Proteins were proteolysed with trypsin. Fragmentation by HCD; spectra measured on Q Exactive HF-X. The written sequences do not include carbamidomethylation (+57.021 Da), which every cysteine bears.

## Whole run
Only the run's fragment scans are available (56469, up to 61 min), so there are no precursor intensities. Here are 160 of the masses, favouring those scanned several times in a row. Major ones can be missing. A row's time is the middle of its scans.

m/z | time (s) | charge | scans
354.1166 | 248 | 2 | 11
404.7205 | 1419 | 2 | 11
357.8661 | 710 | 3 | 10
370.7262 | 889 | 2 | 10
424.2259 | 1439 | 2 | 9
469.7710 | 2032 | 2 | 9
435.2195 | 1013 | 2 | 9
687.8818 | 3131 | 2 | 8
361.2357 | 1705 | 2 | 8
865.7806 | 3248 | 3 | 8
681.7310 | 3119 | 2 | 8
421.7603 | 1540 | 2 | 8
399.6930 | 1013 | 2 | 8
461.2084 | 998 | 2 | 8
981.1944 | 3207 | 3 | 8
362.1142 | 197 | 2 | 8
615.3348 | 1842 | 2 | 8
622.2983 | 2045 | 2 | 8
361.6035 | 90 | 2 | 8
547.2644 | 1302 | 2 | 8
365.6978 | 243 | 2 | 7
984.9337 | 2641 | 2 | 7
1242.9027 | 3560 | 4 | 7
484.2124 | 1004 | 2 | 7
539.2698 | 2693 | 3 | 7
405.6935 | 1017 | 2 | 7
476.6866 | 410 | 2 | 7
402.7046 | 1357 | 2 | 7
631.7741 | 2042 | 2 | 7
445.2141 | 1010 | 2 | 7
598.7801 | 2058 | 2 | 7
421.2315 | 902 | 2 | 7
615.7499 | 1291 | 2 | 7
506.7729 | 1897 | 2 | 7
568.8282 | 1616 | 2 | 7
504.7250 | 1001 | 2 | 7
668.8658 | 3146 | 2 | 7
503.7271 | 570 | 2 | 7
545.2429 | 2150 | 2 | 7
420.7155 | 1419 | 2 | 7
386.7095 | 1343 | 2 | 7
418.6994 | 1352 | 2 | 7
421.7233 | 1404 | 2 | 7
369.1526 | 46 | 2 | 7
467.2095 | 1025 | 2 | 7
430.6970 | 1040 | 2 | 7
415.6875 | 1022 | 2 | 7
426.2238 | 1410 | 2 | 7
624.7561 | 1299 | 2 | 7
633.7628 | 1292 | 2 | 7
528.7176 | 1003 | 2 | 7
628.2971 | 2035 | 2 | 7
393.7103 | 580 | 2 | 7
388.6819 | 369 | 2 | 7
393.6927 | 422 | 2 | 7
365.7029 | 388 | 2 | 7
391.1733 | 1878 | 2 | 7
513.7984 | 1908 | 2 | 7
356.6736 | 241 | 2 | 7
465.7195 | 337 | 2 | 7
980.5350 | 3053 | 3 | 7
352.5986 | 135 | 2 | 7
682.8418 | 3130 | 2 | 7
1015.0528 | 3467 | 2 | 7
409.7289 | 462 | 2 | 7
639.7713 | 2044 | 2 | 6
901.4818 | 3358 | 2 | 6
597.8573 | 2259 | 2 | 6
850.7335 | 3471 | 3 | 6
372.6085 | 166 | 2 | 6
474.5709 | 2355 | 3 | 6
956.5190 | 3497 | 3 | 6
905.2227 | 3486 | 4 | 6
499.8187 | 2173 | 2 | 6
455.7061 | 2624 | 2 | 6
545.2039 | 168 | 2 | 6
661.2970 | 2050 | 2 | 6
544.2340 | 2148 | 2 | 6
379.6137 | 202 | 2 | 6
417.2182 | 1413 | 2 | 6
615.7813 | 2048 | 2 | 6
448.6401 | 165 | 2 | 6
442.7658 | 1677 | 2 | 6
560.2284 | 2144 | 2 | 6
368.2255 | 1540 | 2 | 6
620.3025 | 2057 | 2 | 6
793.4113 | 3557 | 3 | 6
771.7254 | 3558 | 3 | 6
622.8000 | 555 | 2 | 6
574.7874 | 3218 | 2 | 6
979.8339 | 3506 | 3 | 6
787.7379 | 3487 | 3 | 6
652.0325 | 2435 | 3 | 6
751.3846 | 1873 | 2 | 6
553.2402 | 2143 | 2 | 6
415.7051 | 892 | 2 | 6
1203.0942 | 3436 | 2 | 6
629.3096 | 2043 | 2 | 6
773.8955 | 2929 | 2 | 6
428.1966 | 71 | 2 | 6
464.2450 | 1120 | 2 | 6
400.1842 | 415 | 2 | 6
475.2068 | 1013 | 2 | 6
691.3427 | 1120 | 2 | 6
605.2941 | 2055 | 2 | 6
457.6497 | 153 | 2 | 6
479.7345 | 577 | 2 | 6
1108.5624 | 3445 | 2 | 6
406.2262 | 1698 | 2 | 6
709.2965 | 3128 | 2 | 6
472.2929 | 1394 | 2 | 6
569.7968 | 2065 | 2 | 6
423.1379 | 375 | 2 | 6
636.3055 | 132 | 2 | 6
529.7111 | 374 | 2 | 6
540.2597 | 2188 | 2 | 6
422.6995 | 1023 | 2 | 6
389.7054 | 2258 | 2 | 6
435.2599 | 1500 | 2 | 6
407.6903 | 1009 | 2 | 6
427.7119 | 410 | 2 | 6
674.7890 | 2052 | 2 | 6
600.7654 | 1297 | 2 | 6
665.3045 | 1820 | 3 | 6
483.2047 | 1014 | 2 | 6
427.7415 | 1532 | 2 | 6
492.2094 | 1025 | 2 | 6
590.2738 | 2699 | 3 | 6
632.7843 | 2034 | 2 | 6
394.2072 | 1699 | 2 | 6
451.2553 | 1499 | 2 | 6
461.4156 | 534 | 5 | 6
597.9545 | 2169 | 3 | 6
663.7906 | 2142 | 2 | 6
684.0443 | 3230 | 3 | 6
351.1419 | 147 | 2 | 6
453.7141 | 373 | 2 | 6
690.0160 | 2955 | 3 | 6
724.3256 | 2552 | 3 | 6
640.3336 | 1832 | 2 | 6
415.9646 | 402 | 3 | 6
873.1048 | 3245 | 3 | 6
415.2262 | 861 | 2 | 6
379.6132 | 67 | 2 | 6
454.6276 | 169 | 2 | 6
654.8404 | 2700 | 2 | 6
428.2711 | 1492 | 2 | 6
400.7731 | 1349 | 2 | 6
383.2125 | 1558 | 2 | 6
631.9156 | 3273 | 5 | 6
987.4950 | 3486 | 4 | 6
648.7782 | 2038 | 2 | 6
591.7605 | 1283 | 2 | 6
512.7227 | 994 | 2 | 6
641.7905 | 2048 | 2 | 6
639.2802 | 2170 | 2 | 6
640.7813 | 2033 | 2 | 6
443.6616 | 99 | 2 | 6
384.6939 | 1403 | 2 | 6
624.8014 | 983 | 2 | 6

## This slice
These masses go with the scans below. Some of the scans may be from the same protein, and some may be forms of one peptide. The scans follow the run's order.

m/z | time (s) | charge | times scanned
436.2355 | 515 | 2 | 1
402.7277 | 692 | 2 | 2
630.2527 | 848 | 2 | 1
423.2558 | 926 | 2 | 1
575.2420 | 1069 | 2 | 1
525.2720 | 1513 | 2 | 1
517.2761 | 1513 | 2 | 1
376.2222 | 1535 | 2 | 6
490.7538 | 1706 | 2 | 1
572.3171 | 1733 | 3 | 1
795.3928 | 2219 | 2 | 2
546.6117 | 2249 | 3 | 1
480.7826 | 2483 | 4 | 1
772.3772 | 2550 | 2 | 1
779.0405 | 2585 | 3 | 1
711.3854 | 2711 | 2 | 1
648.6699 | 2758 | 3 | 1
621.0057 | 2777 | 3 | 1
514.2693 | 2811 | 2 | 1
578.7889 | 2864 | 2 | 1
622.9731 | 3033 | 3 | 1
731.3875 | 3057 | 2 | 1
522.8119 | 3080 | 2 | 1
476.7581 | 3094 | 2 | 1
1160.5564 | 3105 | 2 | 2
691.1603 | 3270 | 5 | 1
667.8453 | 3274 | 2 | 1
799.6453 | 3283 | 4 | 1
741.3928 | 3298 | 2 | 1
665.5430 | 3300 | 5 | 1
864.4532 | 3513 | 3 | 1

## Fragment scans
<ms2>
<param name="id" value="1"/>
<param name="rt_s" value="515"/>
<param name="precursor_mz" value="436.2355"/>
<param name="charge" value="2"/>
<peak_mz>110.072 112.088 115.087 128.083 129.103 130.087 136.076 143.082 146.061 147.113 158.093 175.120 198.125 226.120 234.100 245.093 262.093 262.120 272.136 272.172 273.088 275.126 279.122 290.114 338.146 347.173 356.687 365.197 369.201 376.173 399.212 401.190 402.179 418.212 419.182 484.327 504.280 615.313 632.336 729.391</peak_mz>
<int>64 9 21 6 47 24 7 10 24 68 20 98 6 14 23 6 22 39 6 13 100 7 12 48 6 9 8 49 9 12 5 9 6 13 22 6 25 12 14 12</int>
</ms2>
Proposed peptide: AAPQGTGAAK
How sure: 0.90
Competing matches: none
Fragment annotation: y1 (147.113); y6 (504.280); y7 (632.336); y8 (729.391); y8^2 (365.197); b2 (143.082); y1-H2O (129.103); y1-NH3 (130.087); y7-NH3 (615.313); y8-NH3^2 (356.687); a2 (115.087)

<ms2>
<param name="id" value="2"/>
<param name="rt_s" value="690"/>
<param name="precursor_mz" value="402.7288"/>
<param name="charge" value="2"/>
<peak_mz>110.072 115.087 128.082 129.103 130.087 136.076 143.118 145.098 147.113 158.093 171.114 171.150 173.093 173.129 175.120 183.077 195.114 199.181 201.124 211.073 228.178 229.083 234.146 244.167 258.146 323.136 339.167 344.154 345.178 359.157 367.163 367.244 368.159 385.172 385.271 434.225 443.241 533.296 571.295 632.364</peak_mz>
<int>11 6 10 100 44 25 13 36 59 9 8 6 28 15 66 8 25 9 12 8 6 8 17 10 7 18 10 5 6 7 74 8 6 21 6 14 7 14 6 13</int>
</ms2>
Proposed peptide: TAVVAESK
How sure: 0.99
Competing matches: none
Fragment annotation: y1 (147.113); y2 (234.146); y4 (434.225); y5 (533.296); y6 (632.364); b2 (173.093); y1-H2O (129.103); y1-NH3 (130.087); y3-H2O (345.178); y5-H2O^2 (258.146); a2 (145.098); a3 (244.167)

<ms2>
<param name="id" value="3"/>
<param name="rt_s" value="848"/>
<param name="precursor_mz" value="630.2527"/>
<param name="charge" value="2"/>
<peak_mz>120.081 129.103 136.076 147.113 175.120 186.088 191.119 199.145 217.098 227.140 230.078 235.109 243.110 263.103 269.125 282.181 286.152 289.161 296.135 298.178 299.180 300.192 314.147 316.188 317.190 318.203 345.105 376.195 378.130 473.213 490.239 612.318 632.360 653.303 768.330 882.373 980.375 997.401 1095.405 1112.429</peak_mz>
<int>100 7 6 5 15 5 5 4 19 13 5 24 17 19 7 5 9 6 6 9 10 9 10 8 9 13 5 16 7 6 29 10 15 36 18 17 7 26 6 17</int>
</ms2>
Proposed peptide: FDDNDYNSNR
How sure: 0.99
Competing matches: none
Fragment annotation: y1 (175.120); y2 (289.161); y3 (376.195); y4 (490.239); y5 (653.303); y6 (768.330); y7 (882.373); y8 (997.401); y9 (1112.429); b2 (263.103); b3 (378.130); y4-NH3 (473.213); y8-NH3 (980.375); y9-NH3 (1095.405); a2 (235.109); int. DN (230.078); int. DDN (345.105); imm(F) (120.081); imm(Y) (136.076)

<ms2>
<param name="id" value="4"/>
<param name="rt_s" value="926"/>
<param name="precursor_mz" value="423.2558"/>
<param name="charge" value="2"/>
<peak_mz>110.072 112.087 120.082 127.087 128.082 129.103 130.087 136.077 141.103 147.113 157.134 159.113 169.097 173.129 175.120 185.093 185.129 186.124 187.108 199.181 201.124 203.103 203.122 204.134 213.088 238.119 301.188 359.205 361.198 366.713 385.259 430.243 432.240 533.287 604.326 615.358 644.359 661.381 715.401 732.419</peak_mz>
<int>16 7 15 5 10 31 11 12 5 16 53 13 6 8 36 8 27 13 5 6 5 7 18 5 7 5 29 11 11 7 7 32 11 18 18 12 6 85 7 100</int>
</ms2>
Proposed peptide: IAGFRPGK
How sure: 0.95
Competing matches: none
Fragment annotation: y1 (147.113); y2 (204.134); y3 (301.188); y6 (661.381); y7 (732.419); y7^2 (366.713); b2 (185.129); y1-H2O (129.103); y1-NH3 (130.087); y2-H2O (186.124); y2-NH3 (187.108); y6-NH3 (644.359); a2 (157.134); int. GFR (361.198); int. AGFR (432.240); imm(R-NH3) (112.087); imm(F) (120.082)

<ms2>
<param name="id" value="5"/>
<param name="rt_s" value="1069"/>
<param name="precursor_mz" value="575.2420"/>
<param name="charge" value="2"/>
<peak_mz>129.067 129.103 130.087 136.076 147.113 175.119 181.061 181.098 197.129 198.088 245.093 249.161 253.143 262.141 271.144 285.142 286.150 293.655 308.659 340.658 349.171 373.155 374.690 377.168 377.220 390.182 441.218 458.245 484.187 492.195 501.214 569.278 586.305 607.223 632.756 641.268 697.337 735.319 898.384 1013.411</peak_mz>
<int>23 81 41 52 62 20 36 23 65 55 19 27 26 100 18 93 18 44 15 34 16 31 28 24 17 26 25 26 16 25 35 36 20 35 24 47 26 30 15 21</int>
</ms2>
Proposed peptide: LYEYCNCK
How sure: 0.60
Competing matches: none
Fragment annotation: y1 (147.113); y1-H2O (129.103); y1-NH3 (130.087); a2 (249.161); imm(Y) (136.076)

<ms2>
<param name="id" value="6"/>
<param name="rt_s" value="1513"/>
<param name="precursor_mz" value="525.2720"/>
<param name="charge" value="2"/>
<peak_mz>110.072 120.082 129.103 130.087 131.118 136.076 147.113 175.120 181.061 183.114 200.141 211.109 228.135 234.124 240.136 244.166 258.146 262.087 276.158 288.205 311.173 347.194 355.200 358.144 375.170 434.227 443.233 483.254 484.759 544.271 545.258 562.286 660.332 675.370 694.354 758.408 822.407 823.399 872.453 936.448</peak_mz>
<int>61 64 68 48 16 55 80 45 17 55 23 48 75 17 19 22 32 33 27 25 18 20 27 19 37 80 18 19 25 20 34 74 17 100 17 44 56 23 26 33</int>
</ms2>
Proposed peptide: LNM[Oxidation]LQSAEK
How sure: 0.99
Competing matches: none
Fragment annotation: y1 (147.113); y2 (276.158); y3 (347.194); y4 (434.227); y5 (562.286); y6 (675.370); y7 (822.407); y8 (936.448); b2 (228.135); b3 (375.170); y1-H2O (129.103); y1-NH3 (130.087); y2-H2O (258.146); y5-H2O (544.271); y5-NH3 (545.258); y7-CH4SO (758.408); y8-CH4SO (872.453); b2-NH3 (211.109); b3-CH4SO (311.173); b3-NH3 (358.144); a2 (200.141); int. NM[Oxidation] (262.087)

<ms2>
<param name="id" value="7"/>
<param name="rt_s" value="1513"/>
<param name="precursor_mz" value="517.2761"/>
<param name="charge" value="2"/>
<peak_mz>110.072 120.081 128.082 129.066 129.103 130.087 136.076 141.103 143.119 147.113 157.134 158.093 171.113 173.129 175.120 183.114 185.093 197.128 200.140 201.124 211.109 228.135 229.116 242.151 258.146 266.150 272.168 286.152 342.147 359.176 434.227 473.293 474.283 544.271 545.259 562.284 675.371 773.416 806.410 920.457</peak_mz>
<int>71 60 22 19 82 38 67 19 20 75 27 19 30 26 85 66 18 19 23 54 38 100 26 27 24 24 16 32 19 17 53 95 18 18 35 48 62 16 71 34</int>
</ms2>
Against scan 6, this peptide measures about 15.99 Da lighter. Recurring here: scan 6's b2, y1, y4, y5 and y6. Shifted by that mass: scan 6's b3 to 359.176, y7 to 806.410, y8 to 920.457.
Proposed peptide: LNMLQSAEK
How sure: 0.99
Competing matches: none
Fragment annotation: y1 (147.113); y4 (434.227); y5 (562.284); y6 (675.371); y7 (806.410); y8 (920.457); b2 (228.135); b3 (359.176); y1-H2O (129.103); y1-NH3 (130.087); y2-H2O (258.146); y5-H2O (544.271); y5-NH3 (545.259); b2-NH3 (211.109); b3-NH3 (342.147); a2 (200.140); int. LQ (242.151)

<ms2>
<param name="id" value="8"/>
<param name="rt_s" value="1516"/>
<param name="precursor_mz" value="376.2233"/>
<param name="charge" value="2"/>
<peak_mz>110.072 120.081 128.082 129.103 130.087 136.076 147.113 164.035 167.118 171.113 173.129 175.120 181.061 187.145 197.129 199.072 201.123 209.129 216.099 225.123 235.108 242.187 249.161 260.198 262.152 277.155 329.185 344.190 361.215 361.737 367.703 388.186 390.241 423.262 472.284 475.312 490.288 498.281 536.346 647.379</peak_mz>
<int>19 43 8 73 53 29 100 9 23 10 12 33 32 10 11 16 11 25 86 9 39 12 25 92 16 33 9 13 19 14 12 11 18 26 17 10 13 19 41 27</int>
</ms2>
Proposed peptide: SGALYLK
How sure: 0.90
Competing matches: none
Fragment annotation: y1 (147.113); y2 (260.198); y3 (423.262); y4 (536.346); b3 (216.099); b4 (329.185); y1-H2O (129.103); y1-NH3 (130.087); y2-H2O (242.187); y6-NH3 (647.379); int. LY-CO (249.161); int. LY (277.155); int. LYL (390.241); imm(Y) (136.076)

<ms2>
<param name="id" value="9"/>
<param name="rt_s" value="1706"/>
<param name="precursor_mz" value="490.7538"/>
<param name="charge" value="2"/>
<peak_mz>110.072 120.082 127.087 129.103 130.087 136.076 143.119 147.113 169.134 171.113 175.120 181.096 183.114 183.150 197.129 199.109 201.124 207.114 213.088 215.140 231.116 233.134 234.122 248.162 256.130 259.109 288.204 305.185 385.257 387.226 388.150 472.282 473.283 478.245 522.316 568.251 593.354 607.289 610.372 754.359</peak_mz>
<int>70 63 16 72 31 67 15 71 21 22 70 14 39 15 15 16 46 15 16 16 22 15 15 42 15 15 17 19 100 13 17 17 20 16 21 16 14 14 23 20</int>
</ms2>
Proposed peptide: [Gln->pyro-Glu]-QFEAHPLR
How sure: 0.99
Competing matches: none
Fragment annotation: y1 (175.120); y2 (288.204); y3 (385.257); y4 (522.316); y5 (593.354); b2 (259.109); b3 (388.150); a2 (231.116); imm(H) (110.072); imm(F) (120.082)

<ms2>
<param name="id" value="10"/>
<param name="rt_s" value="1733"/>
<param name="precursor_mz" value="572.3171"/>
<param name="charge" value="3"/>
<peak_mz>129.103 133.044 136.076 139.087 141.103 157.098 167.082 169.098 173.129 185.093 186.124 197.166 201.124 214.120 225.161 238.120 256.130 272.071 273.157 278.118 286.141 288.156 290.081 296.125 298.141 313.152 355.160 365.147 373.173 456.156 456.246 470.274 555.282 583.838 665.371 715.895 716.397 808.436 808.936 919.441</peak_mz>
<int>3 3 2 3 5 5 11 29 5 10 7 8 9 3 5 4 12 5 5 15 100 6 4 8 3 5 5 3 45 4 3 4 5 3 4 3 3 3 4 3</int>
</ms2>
Proposed peptide: VGGATYQVPVEVRPSR
How sure: 0.90
Competing matches: none
Fragment annotation: y8^2 (470.274); y10^2 (583.838); y11^2 (665.371); y12^2 (715.895); y15^2 (808.436); b2 (157.098); b3 (214.120); b2-H2O (139.087); a2 (129.103); a3 (186.124); imm(Y) (136.076); y12^2+i (716.397); y15^2+i (808.936)

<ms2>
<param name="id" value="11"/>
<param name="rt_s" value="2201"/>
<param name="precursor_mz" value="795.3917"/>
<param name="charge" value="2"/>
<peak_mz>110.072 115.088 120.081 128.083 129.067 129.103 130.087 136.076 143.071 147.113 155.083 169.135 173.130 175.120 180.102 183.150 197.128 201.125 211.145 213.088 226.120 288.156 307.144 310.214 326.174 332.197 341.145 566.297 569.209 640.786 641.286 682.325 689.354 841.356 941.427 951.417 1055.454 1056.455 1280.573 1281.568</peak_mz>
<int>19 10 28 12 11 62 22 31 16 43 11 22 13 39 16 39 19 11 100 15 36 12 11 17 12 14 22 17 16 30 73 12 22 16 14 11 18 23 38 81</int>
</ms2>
Proposed peptide: LPVPQDVCDAYGGAK
How sure: 0.99
Competing matches: none
Fragment annotation: y1 (147.113); y4 (332.197); y6 (566.297); y8 (841.356); y10 (1055.454); y12 (1280.573); y12^2 (640.786); b2 (211.145); b3 (310.214); y1-H2O (129.103); y1-NH3 (130.087); y2-NH3 (201.125); a2 (183.150); int. PQD (341.145); imm(Y) (136.076); y10+i (1056.455)

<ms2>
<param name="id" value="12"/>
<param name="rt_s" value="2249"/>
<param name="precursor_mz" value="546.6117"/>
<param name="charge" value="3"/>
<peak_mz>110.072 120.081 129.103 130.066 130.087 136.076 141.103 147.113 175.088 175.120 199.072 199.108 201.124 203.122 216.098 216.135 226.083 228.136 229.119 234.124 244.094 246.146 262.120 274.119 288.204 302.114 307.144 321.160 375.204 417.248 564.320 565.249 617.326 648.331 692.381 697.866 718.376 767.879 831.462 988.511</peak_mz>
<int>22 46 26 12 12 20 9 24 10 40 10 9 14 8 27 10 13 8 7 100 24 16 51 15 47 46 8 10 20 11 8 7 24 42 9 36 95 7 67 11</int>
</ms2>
Proposed peptide: NEVGNRFEQFELR
How sure: 0.99
Competing matches: none
Fragment annotation: y1 (175.120); y2 (288.204); y3 (417.248); y4 (564.320); y5 (692.381); y10^2 (648.331); y11^2 (697.866); b2 (244.094); b2-H2O (226.083); a2 (216.098); imm(F) (120.081)
Probable second peptide in the scan: NFITAEELR [z=2] - b2 (262.120); b3 (375.204); y5 (617.326); y6 (718.376); y7 (831.462)

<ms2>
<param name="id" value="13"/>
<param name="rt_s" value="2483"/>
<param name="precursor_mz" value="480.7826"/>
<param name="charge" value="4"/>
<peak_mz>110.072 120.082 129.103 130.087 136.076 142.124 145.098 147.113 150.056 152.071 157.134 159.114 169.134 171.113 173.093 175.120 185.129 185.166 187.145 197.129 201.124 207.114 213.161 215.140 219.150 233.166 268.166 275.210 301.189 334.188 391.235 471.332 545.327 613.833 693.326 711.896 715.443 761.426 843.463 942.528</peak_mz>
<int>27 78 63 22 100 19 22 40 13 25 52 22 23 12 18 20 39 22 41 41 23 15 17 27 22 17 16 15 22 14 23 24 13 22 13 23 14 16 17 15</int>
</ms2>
Proposed peptide: LTAIVPVHFVGEDAPVKK
How sure: 0.99
Competing matches: none
Fragment annotation: y1 (147.113); y2 (275.210); y4 (471.332); y8 (843.463); y9 (942.528); y11^2 (613.833); y13^2 (711.896); y14^2 (761.426); b2 (215.140); y1-H2O (129.103); y1-NH3 (130.087); b2-H2O (197.129); b3-H2O (268.166); a2 (187.145); int. PVH (334.188); imm(H) (110.072); imm(F) (120.082)

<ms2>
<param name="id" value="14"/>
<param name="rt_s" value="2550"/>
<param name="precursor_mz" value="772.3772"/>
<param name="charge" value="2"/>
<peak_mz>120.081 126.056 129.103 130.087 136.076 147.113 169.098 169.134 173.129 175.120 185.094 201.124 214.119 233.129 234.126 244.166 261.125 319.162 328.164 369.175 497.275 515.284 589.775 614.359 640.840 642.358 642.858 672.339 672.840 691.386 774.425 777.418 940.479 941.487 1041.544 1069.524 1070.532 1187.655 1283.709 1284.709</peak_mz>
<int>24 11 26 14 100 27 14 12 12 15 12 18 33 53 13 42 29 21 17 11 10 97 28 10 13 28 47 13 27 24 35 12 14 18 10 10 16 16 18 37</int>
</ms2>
Proposed peptide: VNNFEYYVPVGDK
How sure: 0.99
Competing matches: none
Fragment annotation: y1 (147.113); y3 (319.162); y5 (515.284); y6 (614.359); y7 (777.418); y8 (940.479); y9 (1069.524); b2 (214.119); b3 (328.164); y1-H2O (129.103); y1-NH3 (130.087); y5-H2O (497.275); imm(F) (120.081); imm(Y) (136.076)

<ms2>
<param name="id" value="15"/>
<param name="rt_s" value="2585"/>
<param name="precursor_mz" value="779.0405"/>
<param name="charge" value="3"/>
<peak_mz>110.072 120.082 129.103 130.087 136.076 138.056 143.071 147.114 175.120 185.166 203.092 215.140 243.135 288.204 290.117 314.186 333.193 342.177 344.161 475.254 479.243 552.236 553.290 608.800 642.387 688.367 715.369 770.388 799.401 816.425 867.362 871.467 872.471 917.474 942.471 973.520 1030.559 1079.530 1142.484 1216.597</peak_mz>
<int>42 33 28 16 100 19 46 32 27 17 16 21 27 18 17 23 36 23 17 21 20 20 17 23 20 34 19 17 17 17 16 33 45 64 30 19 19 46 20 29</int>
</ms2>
Proposed peptide: EDGSM[Oxidation]HIVEQYLTQNVDNVK
How sure: 0.90
Competing matches: none
Fragment annotation: y1 (147.114); y4 (475.254); y6 (688.367); y7 (816.425); y8 (917.474); y9 (1030.559); b10 (1142.484); y1-H2O (129.103); y1-NH3 (130.087); y7-NH3 (799.401); int. QNV (342.177); int. TQN (344.161); imm(H) (110.072); imm(Y) (136.076)

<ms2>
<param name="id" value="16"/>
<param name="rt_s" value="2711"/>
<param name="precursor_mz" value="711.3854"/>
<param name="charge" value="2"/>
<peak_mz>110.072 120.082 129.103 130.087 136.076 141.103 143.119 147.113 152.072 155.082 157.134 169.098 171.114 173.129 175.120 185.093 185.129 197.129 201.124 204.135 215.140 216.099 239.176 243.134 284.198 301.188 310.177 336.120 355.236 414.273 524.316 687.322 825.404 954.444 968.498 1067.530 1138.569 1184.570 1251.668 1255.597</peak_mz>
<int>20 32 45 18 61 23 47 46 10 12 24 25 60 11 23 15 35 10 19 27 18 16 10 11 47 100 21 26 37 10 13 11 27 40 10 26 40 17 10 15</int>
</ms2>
Proposed peptide: AVIALEDADTIYK
How sure: 0.99
Competing matches: none
Fragment annotation: y1 (147.113); y2 (310.177); y4 (524.316); y7 (825.404); y8 (954.444); y9 (1067.530); y10 (1138.569); b2 (171.114); b3 (284.198); b4 (355.236); y1-H2O (129.103); y1-NH3 (130.087); a2 (143.119); int. IA-CO (157.134); int. IA (185.129); int. TI-H2O (197.129); int. TI (215.140); int. LE (243.134); imm(Y) (136.076)

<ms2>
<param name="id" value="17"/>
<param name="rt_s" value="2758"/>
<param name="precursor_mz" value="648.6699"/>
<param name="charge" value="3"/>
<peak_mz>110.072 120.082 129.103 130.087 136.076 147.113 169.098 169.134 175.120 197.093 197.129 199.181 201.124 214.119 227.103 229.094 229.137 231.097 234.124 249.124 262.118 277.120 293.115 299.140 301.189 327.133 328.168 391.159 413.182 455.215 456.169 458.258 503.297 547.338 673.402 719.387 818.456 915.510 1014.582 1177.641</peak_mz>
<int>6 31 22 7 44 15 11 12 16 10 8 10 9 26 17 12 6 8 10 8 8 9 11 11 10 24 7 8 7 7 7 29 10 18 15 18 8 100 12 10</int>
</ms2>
Proposed peptide: VNNFEYYVPVGDKFPR
How sure: 0.90
Competing matches: none
Fragment annotation: y1 (175.120); y4 (547.338); y6 (719.387); y7 (818.456); y8 (915.510); y8^2 (458.258); y9 (1014.582); y10 (1177.641); b2 (214.119); b2-NH3 (197.093); int. VP-CO (169.134); int. VP (197.129); int. NN (229.094); int. NF-CO (234.124); int. FE-CO (249.124); int. NF (262.118); int. FE (277.120); int. EY (293.115); int. YY-CO (299.140); int. YY (327.133); imm(F) (120.082); imm(Y) (136.076)

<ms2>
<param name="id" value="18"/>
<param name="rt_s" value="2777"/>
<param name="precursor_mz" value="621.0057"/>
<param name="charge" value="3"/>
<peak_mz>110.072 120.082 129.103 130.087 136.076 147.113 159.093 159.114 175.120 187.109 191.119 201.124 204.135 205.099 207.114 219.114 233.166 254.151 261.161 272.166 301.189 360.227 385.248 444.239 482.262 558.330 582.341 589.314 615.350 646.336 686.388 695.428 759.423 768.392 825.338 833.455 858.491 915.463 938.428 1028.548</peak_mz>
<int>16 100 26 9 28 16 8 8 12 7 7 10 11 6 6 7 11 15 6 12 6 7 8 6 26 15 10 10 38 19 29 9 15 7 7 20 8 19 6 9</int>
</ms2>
Proposed peptide: SPDKPVGSFLFAGPTGVGK
How sure: 0.99
Competing matches: none
Fragment annotation: y1 (147.113); y2 (204.135); y4 (360.227); y6 (558.330); y7 (615.350); y8 (686.388); y9 (833.455); b8 (768.392); b9 (915.463); b10 (1028.548); y1-H2O (129.103); y1-NH3 (130.087); y2-NH3 (187.109); int. FA-CO (191.119); int. FA (219.114); int. FL-CO (233.166); int. PVG (254.151); int. FL (261.161); imm(F) (120.082)

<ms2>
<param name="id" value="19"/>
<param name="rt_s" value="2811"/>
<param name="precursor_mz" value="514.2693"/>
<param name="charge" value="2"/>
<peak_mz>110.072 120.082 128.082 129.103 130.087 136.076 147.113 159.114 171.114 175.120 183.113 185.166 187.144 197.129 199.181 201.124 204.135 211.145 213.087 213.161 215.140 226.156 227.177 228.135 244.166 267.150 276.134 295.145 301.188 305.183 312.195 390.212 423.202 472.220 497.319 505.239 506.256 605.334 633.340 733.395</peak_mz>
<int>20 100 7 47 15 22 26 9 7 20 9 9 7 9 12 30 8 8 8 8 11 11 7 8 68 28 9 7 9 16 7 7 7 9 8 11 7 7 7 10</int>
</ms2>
Proposed peptide: FFQVFDPK
How sure: 0.99
Competing matches: none
Fragment annotation: y1 (147.113); y2 (244.166); y4 (506.256); y5 (605.334); y6 (733.395); b2 (295.145); b3 (423.202); y1-H2O (129.103); y1-NH3 (130.087); y2-H2O (226.156); b4-NH3 (505.239); a2 (267.150); int. DP (213.087); int. QV (228.135); int. FQ (276.134); imm(F) (120.082)

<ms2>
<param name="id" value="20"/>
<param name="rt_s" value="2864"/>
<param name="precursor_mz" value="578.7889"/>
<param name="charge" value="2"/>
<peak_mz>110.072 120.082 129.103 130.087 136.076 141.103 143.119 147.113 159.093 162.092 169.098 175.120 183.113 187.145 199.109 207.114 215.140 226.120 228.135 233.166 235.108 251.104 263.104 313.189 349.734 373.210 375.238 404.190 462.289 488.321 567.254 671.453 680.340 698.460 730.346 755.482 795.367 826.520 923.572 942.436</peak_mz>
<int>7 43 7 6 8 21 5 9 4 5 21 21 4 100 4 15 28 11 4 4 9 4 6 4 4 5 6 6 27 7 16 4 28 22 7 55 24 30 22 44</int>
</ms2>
Proposed peptide: TLFDLYNDR
How sure: 0.99
Competing matches: none
Fragment annotation: y1 (175.120); y3 (404.190); y4 (567.254); y5 (680.340); y6 (795.367); y7 (942.436); b2 (215.140); a2 (187.145); int. FD (263.104); imm(F) (120.082); imm(Y) (136.076)
Probable second peptide in the scan: FSPAGPILSIR [z=2] - b2 (235.108); y3 (375.238); y4 (488.321); y6 (698.460); y7 (755.482); y8 (826.520); y9 (923.572)

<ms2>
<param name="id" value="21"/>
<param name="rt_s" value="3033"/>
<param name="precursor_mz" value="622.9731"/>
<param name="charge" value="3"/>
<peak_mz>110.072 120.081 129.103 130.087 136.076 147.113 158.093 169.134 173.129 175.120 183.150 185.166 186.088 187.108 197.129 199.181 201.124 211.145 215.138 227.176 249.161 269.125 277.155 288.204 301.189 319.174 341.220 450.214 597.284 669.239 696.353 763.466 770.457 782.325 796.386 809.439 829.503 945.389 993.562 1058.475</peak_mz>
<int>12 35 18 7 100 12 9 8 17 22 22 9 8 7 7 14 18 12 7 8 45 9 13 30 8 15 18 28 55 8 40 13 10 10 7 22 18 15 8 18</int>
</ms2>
Proposed peptide: YLANCHDAIIVFMSGR
How sure: 0.99
Competing matches: none
Fragment annotation: y1 (175.120); y3 (319.174); y4 (450.214); y5 (597.284); y6 (696.353); y7 (809.439); y9 (993.562); b2 (277.155); b8 (945.389); b9 (1058.475); y1-NH3 (158.093); a2 (249.161); int. AN (186.088); int. II-CO (199.181); int. II (227.176); imm(H) (110.072); imm(F) (120.081); imm(Y) (136.076)

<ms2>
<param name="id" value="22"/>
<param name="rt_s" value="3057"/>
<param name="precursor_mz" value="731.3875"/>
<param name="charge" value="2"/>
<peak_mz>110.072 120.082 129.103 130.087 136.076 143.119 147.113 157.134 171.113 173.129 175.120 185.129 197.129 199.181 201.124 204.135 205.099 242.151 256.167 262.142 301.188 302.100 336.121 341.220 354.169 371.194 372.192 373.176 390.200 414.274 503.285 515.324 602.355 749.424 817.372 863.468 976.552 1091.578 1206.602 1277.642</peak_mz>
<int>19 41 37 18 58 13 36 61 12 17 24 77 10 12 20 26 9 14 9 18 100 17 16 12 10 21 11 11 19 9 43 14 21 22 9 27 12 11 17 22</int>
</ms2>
Proposed peptide: LAADDLNFVLQDK
How sure: 0.99
Competing matches: none
Fragment annotation: y1 (147.113); y2 (262.142); y3 (390.200); y4 (503.285); y5 (602.355); y6 (749.424); y7 (863.468); y8 (976.552); y9 (1091.578); y10 (1206.602); y11 (1277.642); b2 (185.129); b3 (256.167); b4 (371.194); y1-H2O (129.103); y1-NH3 (130.087); y3-H2O (372.192); y3-NH3 (373.176); a2 (157.134); int. LQ (242.151); int. ADD (302.100); int. VLQ (341.220); imm(F) (120.082)

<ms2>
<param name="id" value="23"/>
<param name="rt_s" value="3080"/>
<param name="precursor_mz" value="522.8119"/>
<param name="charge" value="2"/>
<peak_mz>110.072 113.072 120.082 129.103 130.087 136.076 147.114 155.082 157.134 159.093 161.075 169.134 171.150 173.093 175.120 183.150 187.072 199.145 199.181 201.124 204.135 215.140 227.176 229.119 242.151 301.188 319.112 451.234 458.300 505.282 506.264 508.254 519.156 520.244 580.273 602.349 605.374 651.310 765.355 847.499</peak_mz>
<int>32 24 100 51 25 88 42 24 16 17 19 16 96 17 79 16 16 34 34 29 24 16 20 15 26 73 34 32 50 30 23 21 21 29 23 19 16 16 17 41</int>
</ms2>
Proposed peptide: KGGLSNIVEK
How sure: 0.20
Competing matches: QLIM[Dioxidation]VIAPK (0.10)
Fragment annotation, taking the likeliest candidate: y1 (147.114); y5 (602.349); y1-H2O (129.103); y1-NH3 (130.087)

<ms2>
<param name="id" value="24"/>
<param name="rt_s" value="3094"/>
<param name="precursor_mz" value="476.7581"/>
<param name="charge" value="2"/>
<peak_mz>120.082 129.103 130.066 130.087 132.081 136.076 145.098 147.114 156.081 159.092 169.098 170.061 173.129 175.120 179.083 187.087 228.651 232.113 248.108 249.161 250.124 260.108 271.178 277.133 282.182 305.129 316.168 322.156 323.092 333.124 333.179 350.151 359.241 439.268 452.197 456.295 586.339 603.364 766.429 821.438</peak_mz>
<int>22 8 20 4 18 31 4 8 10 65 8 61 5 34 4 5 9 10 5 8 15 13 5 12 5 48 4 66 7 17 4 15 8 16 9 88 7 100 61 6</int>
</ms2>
Proposed peptide: WYFPAIR
How sure: 0.99
Competing matches: none
Fragment annotation: y1 (175.120); y3 (359.241); y4 (456.295); y4^2 (228.651); y5 (603.364); y6 (766.429); b2 (350.151); y2-NH3 (271.178); y4-NH3 (439.268); y5-NH3 (586.339); a2 (322.156); int. PA (169.098); int. PAI (282.182); int. FPA (316.168); imm(F) (120.082); imm(Y) (136.076); imm(W) (159.092)

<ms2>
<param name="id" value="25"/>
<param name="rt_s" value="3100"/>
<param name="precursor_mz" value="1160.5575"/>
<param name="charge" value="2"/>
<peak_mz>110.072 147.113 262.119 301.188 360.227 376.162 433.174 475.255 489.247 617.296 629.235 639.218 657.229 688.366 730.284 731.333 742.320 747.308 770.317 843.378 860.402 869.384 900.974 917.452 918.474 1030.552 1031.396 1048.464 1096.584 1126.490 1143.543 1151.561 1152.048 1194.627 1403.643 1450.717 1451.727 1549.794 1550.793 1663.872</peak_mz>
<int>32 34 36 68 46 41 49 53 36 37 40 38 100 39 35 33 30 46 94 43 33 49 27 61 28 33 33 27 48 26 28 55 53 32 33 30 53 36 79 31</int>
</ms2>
Proposed peptide: EDGSMHIVEQYLTQNVDNVK at M+1
How sure: 0.98
Competing matches: none
Fragment annotation: y1 (147.113); y3 (360.227); y4 (475.255); y6 (688.366); y9 (1030.552); y12 (1450.717); y13 (1549.794); b6 (657.229); b7 (770.317); b8 (869.384); b10 (1126.490); b6-H2O (639.218); a6 (629.235); a7 (742.320); imm(H) (110.072); y12+i (1451.727); y13+i (1550.793)

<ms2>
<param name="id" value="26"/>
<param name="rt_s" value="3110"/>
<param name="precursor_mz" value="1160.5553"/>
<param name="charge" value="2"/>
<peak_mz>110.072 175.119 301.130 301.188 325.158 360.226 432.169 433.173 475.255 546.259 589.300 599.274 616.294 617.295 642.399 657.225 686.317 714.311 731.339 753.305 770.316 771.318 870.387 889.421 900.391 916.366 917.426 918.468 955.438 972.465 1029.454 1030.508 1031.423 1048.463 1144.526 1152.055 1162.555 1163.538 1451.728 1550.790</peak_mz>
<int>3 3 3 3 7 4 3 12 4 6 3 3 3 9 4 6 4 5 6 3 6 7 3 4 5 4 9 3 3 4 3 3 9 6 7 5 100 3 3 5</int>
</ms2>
Proposed peptide: EDGSMHIVEQYLTQ[Deamidated]NVDNVK
How sure: 0.35
Competing matches: EDGSMHIVEQYLTQN[Deamidated]VDNVK (0.30)
Fragment annotation, taking the likeliest candidate: y3 (360.226); y4 (475.255); y8 (918.468); y12 (1451.728); y13 (1550.790); b6 (657.225); b7 (770.316); y10-NH3^2 (589.300); b18-NH3^2 (1029.454); precursor-NH3^2 (1152.055); imm(H) (110.072)

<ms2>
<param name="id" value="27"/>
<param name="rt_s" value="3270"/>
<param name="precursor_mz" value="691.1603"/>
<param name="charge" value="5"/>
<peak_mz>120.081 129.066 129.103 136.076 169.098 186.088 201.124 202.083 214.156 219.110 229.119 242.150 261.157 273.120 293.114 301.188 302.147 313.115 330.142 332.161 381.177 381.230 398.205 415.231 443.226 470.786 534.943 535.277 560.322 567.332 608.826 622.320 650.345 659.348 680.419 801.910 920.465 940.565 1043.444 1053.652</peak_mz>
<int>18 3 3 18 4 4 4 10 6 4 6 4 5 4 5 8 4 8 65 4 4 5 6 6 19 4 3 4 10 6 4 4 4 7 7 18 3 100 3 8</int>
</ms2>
Proposed peptide: KLMHIYLTTDTFSGQLPAYLTHYVNYPHK
How sure: 0.60
Competing matches: none
Fragment annotation: y3 (381.230); y7 (920.465); y13^2 (801.910); y13^3 (534.943); b10^2 (608.826); b11^2 (659.348); y1-H2O (129.103); b11-H2O^2 (650.345); imm(F) (120.081); imm(Y) (136.076); y13^3+i (535.277)

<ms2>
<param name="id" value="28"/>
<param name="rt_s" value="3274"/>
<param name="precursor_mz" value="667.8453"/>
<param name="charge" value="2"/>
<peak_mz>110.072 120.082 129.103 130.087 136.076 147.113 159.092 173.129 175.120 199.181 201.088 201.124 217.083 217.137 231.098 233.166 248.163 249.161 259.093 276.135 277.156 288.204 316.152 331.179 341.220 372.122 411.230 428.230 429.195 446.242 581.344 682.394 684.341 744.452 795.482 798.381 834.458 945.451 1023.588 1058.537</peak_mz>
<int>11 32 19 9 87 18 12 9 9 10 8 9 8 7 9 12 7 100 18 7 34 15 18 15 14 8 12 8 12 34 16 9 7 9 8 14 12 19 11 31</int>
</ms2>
Proposed peptide: YILFNSWYTK
How sure: 0.99
Competing matches: none
Fragment annotation: y1 (147.113); y2 (248.163); y3 (411.230); y5 (684.341); y6 (798.381); y7 (945.451); y8 (1058.537); b2 (277.156); y1-H2O (129.103); y1-NH3 (130.087); a2 (249.161); imm(F) (120.082); imm(Y) (136.076); imm(W) (159.092)

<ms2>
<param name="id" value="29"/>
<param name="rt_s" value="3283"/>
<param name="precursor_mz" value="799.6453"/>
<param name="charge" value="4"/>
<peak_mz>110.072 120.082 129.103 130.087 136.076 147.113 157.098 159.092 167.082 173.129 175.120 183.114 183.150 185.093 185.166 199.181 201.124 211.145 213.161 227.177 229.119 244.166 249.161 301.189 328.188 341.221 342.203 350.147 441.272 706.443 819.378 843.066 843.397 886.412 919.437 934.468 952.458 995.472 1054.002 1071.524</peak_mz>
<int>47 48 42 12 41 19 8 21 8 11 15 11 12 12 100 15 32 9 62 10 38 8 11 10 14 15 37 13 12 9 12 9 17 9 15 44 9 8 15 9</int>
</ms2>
Proposed peptide: LVEVVEAPDHPWFVACQFHPEFTSTPR
How sure: 0.90
Competing matches: none
Fragment annotation: y1 (175.120); y8 (934.468); y9 (1071.524); y17^2 (1054.002); y20^3 (819.378); y21^3 (843.066); b2 (213.161); b3 (342.203); b4 (441.272); a2 (185.166); int. VE-CO (201.124); int. VE (229.119); int. VEV (328.188); int. PDH (350.147); imm(H) (110.072); imm(F) (120.082); imm(W) (159.092); y21^3+i (843.397)

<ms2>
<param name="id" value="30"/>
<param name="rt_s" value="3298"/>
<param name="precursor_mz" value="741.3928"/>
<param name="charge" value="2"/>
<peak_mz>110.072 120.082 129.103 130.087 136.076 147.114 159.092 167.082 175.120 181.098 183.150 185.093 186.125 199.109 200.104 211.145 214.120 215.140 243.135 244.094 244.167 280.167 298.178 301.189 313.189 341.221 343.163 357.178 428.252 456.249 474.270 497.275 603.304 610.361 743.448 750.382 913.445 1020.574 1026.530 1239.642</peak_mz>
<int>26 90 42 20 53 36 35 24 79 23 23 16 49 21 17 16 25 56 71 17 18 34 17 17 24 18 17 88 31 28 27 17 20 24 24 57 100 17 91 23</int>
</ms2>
Proposed peptide: LENVLYFEALDR
How sure: 0.99
Competing matches: none
Fragment annotation: y1 (175.120); y4 (474.270); y6 (750.382); y7 (913.445); y8 (1026.530); y10 (1239.642); b2 (243.135); b3 (357.178); b4 (456.249); a2 (215.140); a4 (428.252); int. NV-CO (186.125); int. NV (214.120); int. EN (244.094); int. ENV (343.163); imm(F) (120.082); imm(Y) (136.076)

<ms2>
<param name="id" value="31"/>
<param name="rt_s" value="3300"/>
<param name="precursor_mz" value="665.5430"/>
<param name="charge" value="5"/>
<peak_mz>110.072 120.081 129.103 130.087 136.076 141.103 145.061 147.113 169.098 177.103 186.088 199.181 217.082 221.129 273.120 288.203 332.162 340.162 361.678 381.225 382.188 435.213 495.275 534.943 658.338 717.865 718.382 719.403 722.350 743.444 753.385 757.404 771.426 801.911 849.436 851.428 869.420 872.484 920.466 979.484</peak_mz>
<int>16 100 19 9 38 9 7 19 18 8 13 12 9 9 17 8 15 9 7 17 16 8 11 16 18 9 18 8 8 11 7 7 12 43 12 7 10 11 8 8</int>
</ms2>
Proposed peptide: LMHIYLTTDTFSGQLPAYLTHYVNYPHK
How sure: 0.90
Competing matches: none
Fragment annotation: y1 (147.113); y3 (381.225); y6 (757.404); y7 (920.466); y11^2 (717.865); y12^2 (753.385); y13^2 (801.911); y13^3 (534.943); b3 (382.188); b4 (495.275); b5 (658.338); b6 (771.426); y1-H2O (129.103); y1-NH3 (130.087); int. PA-CO (141.103); int. SG (145.061); int. PA (169.098); int. GQ (186.088); int. TD (217.082); int. SGQ (273.120); int. PAY (332.162); imm(H) (110.072); imm(F) (120.081); imm(Y) (136.076)

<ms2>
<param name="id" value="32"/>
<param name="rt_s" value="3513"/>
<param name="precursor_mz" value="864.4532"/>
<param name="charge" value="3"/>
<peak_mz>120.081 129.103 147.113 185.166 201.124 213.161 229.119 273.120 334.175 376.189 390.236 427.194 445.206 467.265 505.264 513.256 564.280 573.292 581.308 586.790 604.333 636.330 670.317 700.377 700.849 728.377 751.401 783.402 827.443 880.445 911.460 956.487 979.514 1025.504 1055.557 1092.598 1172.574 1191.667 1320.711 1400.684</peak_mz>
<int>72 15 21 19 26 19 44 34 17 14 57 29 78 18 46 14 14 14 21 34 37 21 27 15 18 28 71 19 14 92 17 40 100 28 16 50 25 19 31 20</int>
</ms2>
Proposed peptide: ATSGQPGALQNFVEVLVEFVDGSVK
How sure: 0.99
Competing matches: none
Fragment annotation: y1 (147.113); y4 (390.236); y5 (505.264); y6 (604.333); y7 (751.401); y8 (880.445); y9 (979.514); y10 (1092.598); y11 (1191.667); y12 (1320.711); b5 (445.206); b8 (670.317); b9 (783.402); b10 (911.460); b11 (1025.504); b12 (1172.574); b14 (1400.684); y1-H2O (129.103); b5-H2O (427.194); int. VL-CO (185.166); int. VE-CO (201.124); int. VL (213.161); int. VE (229.119); int. SGQ (273.120); int. FVE (376.189); int. PGALQ (467.265); int. PGALQN (581.308); imm(F) (120.081)

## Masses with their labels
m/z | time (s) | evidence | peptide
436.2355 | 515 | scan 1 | AAPQGTGAAK
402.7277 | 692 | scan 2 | TAVVAESK
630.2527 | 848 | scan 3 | FDDNDYNSNR
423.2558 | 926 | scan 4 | IAGFRPGK
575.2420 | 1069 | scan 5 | LYEYCNCK (uncertain)
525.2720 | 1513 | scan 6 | LNM[Oxidation]LQSAEK
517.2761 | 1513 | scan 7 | LNMLQSAEK
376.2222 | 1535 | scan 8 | SGALYLK
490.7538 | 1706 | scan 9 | [Gln->pyro-Glu]-QFEAHPLR
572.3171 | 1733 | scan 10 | VGGATYQVPVEVRPSR
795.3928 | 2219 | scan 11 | LPVPQDVCDAYGGAK
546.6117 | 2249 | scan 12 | NEVGNRFEQFELR
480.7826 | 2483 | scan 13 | LTAIVPVHFVGEDAPVKK
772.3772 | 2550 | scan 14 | VNNFEYYVPVGDK
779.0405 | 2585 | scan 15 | EDGSM[Oxidation]HIVEQYLTQNVDNVK
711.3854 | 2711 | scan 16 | AVIALEDADTIYK
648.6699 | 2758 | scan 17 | VNNFEYYVPVGDKFPR
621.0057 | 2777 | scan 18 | SPDKPVGSFLFAGPTGVGK
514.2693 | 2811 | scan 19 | FFQVFDPK
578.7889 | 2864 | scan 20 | TLFDLYNDR
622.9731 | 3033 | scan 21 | YLANCHDAIIVFMSGR
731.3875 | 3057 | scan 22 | LAADDLNFVLQDK
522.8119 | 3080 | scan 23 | KGGLSNIVEK (only a guess)
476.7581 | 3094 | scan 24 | WYFPAIR
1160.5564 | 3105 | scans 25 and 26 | EDGSMHIVEQYLTQNVDNVK at M+1
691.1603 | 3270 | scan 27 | KLMHIYLTTDTFSGQLPAYLTHYVNYPHK (uncertain)
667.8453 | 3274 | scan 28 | YILFNSWYTK
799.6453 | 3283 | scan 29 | LVEVVEAPDHPWFVACQFHPEFTSTPR
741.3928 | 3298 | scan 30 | LENVLYFEALDR
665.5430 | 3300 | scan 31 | LMHIYLTTDTFSGQLPAYLTHYVNYPHK
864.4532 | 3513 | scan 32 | ATSGQPGALQNFVEVLVEFVDGSVK